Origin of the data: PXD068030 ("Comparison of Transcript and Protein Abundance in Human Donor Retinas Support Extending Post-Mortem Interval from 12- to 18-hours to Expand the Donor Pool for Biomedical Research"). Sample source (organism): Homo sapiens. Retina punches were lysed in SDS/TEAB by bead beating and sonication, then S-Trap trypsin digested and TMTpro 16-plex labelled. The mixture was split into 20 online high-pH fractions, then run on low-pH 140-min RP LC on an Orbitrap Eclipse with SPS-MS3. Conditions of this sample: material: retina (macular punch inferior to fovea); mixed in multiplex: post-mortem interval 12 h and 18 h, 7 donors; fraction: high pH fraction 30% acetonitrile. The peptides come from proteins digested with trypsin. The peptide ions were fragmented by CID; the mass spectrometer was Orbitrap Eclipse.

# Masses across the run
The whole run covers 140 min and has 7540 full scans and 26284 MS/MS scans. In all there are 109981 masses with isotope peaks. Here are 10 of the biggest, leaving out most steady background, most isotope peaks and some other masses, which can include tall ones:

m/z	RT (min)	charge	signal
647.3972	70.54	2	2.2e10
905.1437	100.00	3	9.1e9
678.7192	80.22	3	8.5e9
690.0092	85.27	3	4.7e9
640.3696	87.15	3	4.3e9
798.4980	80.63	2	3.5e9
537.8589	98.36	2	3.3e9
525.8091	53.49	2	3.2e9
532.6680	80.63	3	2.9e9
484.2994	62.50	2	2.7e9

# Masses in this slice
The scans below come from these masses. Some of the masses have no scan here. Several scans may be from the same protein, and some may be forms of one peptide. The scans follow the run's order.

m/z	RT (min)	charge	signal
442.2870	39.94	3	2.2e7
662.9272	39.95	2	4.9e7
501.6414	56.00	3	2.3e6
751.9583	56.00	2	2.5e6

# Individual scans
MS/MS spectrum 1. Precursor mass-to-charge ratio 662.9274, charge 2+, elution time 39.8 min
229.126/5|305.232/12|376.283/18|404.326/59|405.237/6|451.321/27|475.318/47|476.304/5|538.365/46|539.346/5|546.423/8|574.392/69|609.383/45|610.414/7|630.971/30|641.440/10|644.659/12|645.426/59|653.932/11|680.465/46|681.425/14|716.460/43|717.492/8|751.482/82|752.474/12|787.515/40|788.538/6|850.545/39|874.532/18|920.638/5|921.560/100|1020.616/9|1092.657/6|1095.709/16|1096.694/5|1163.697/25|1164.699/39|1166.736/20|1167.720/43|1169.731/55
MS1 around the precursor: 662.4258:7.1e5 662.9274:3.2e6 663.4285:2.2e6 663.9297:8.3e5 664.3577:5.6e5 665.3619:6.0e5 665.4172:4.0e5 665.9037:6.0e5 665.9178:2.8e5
What each peak is:
| m/z | ion |
|---|---|
| 376.283 | a1 |
| 451.321 | y1 |
| 475.318 | b2 |
| 538.365 | y2 |
| 574.392 | b3 |
| 609.383 | y3 |
| 645.426 | b4 |
| 653.932 | prec-H2O++ |
| 716.460 | b5 |
| 751.482 | y5 |
| 752.474 | y5 13C |
| 787.515 | b6 |
| 850.545 | y6 |
| 874.532 | b7 |
| 921.560 | y7 |
Proposed peptide: [+304.2071]-VAVAAASK[+304.2071]
Confidence: near certain, 99%
Protein: Cellular retinoic acid-binding protein 1 (CRABP1, P29762)

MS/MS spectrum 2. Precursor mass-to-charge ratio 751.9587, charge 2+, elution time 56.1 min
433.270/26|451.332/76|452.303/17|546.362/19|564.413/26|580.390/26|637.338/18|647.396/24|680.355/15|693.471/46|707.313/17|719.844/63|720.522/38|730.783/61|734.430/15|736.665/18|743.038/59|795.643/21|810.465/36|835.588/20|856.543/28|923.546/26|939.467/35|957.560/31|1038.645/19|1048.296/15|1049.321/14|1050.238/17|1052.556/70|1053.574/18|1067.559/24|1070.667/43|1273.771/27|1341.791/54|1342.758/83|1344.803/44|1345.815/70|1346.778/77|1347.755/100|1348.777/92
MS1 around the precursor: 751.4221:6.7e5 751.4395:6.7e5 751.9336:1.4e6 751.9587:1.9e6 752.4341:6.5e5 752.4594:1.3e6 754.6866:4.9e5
What each peak is:
| m/z | ion |
|---|---|
| 433.270 | b1 |
| 451.332 | y1 |
| 546.362 | b2 |
| 647.396 | b3 |
| 693.471 | y3 |
| 810.465 | b4 |
| 856.543 | y4 |
| 923.546 | b5 |
| 957.560 | y5 |
| 1052.556 | b6 |
| 1053.574 | y6-NH3 |
| 1070.667 | y6 |
Proposed peptide: [+304.2071]-QLTYLEK[+304.2071]
Confidence: near certain, 99%
Protein: Protein tyrosine phosphatase type IVA 3 (PTP4A3, O75365)

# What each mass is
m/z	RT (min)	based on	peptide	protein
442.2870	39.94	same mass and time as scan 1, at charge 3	[+304.2071]-VAVAAASK[+304.2071]	CRABP1
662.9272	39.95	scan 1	[+304.2071]-VAVAAASK[+304.2071]	CRABP1
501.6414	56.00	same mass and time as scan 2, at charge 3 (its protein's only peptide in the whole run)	[+304.2071]-QLTYLEK[+304.2071]	PTP4A3 (rests on one peptide)
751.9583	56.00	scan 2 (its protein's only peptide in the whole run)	[+304.2071]-QLTYLEK[+304.2071]	PTP4A3 (rests on one peptide)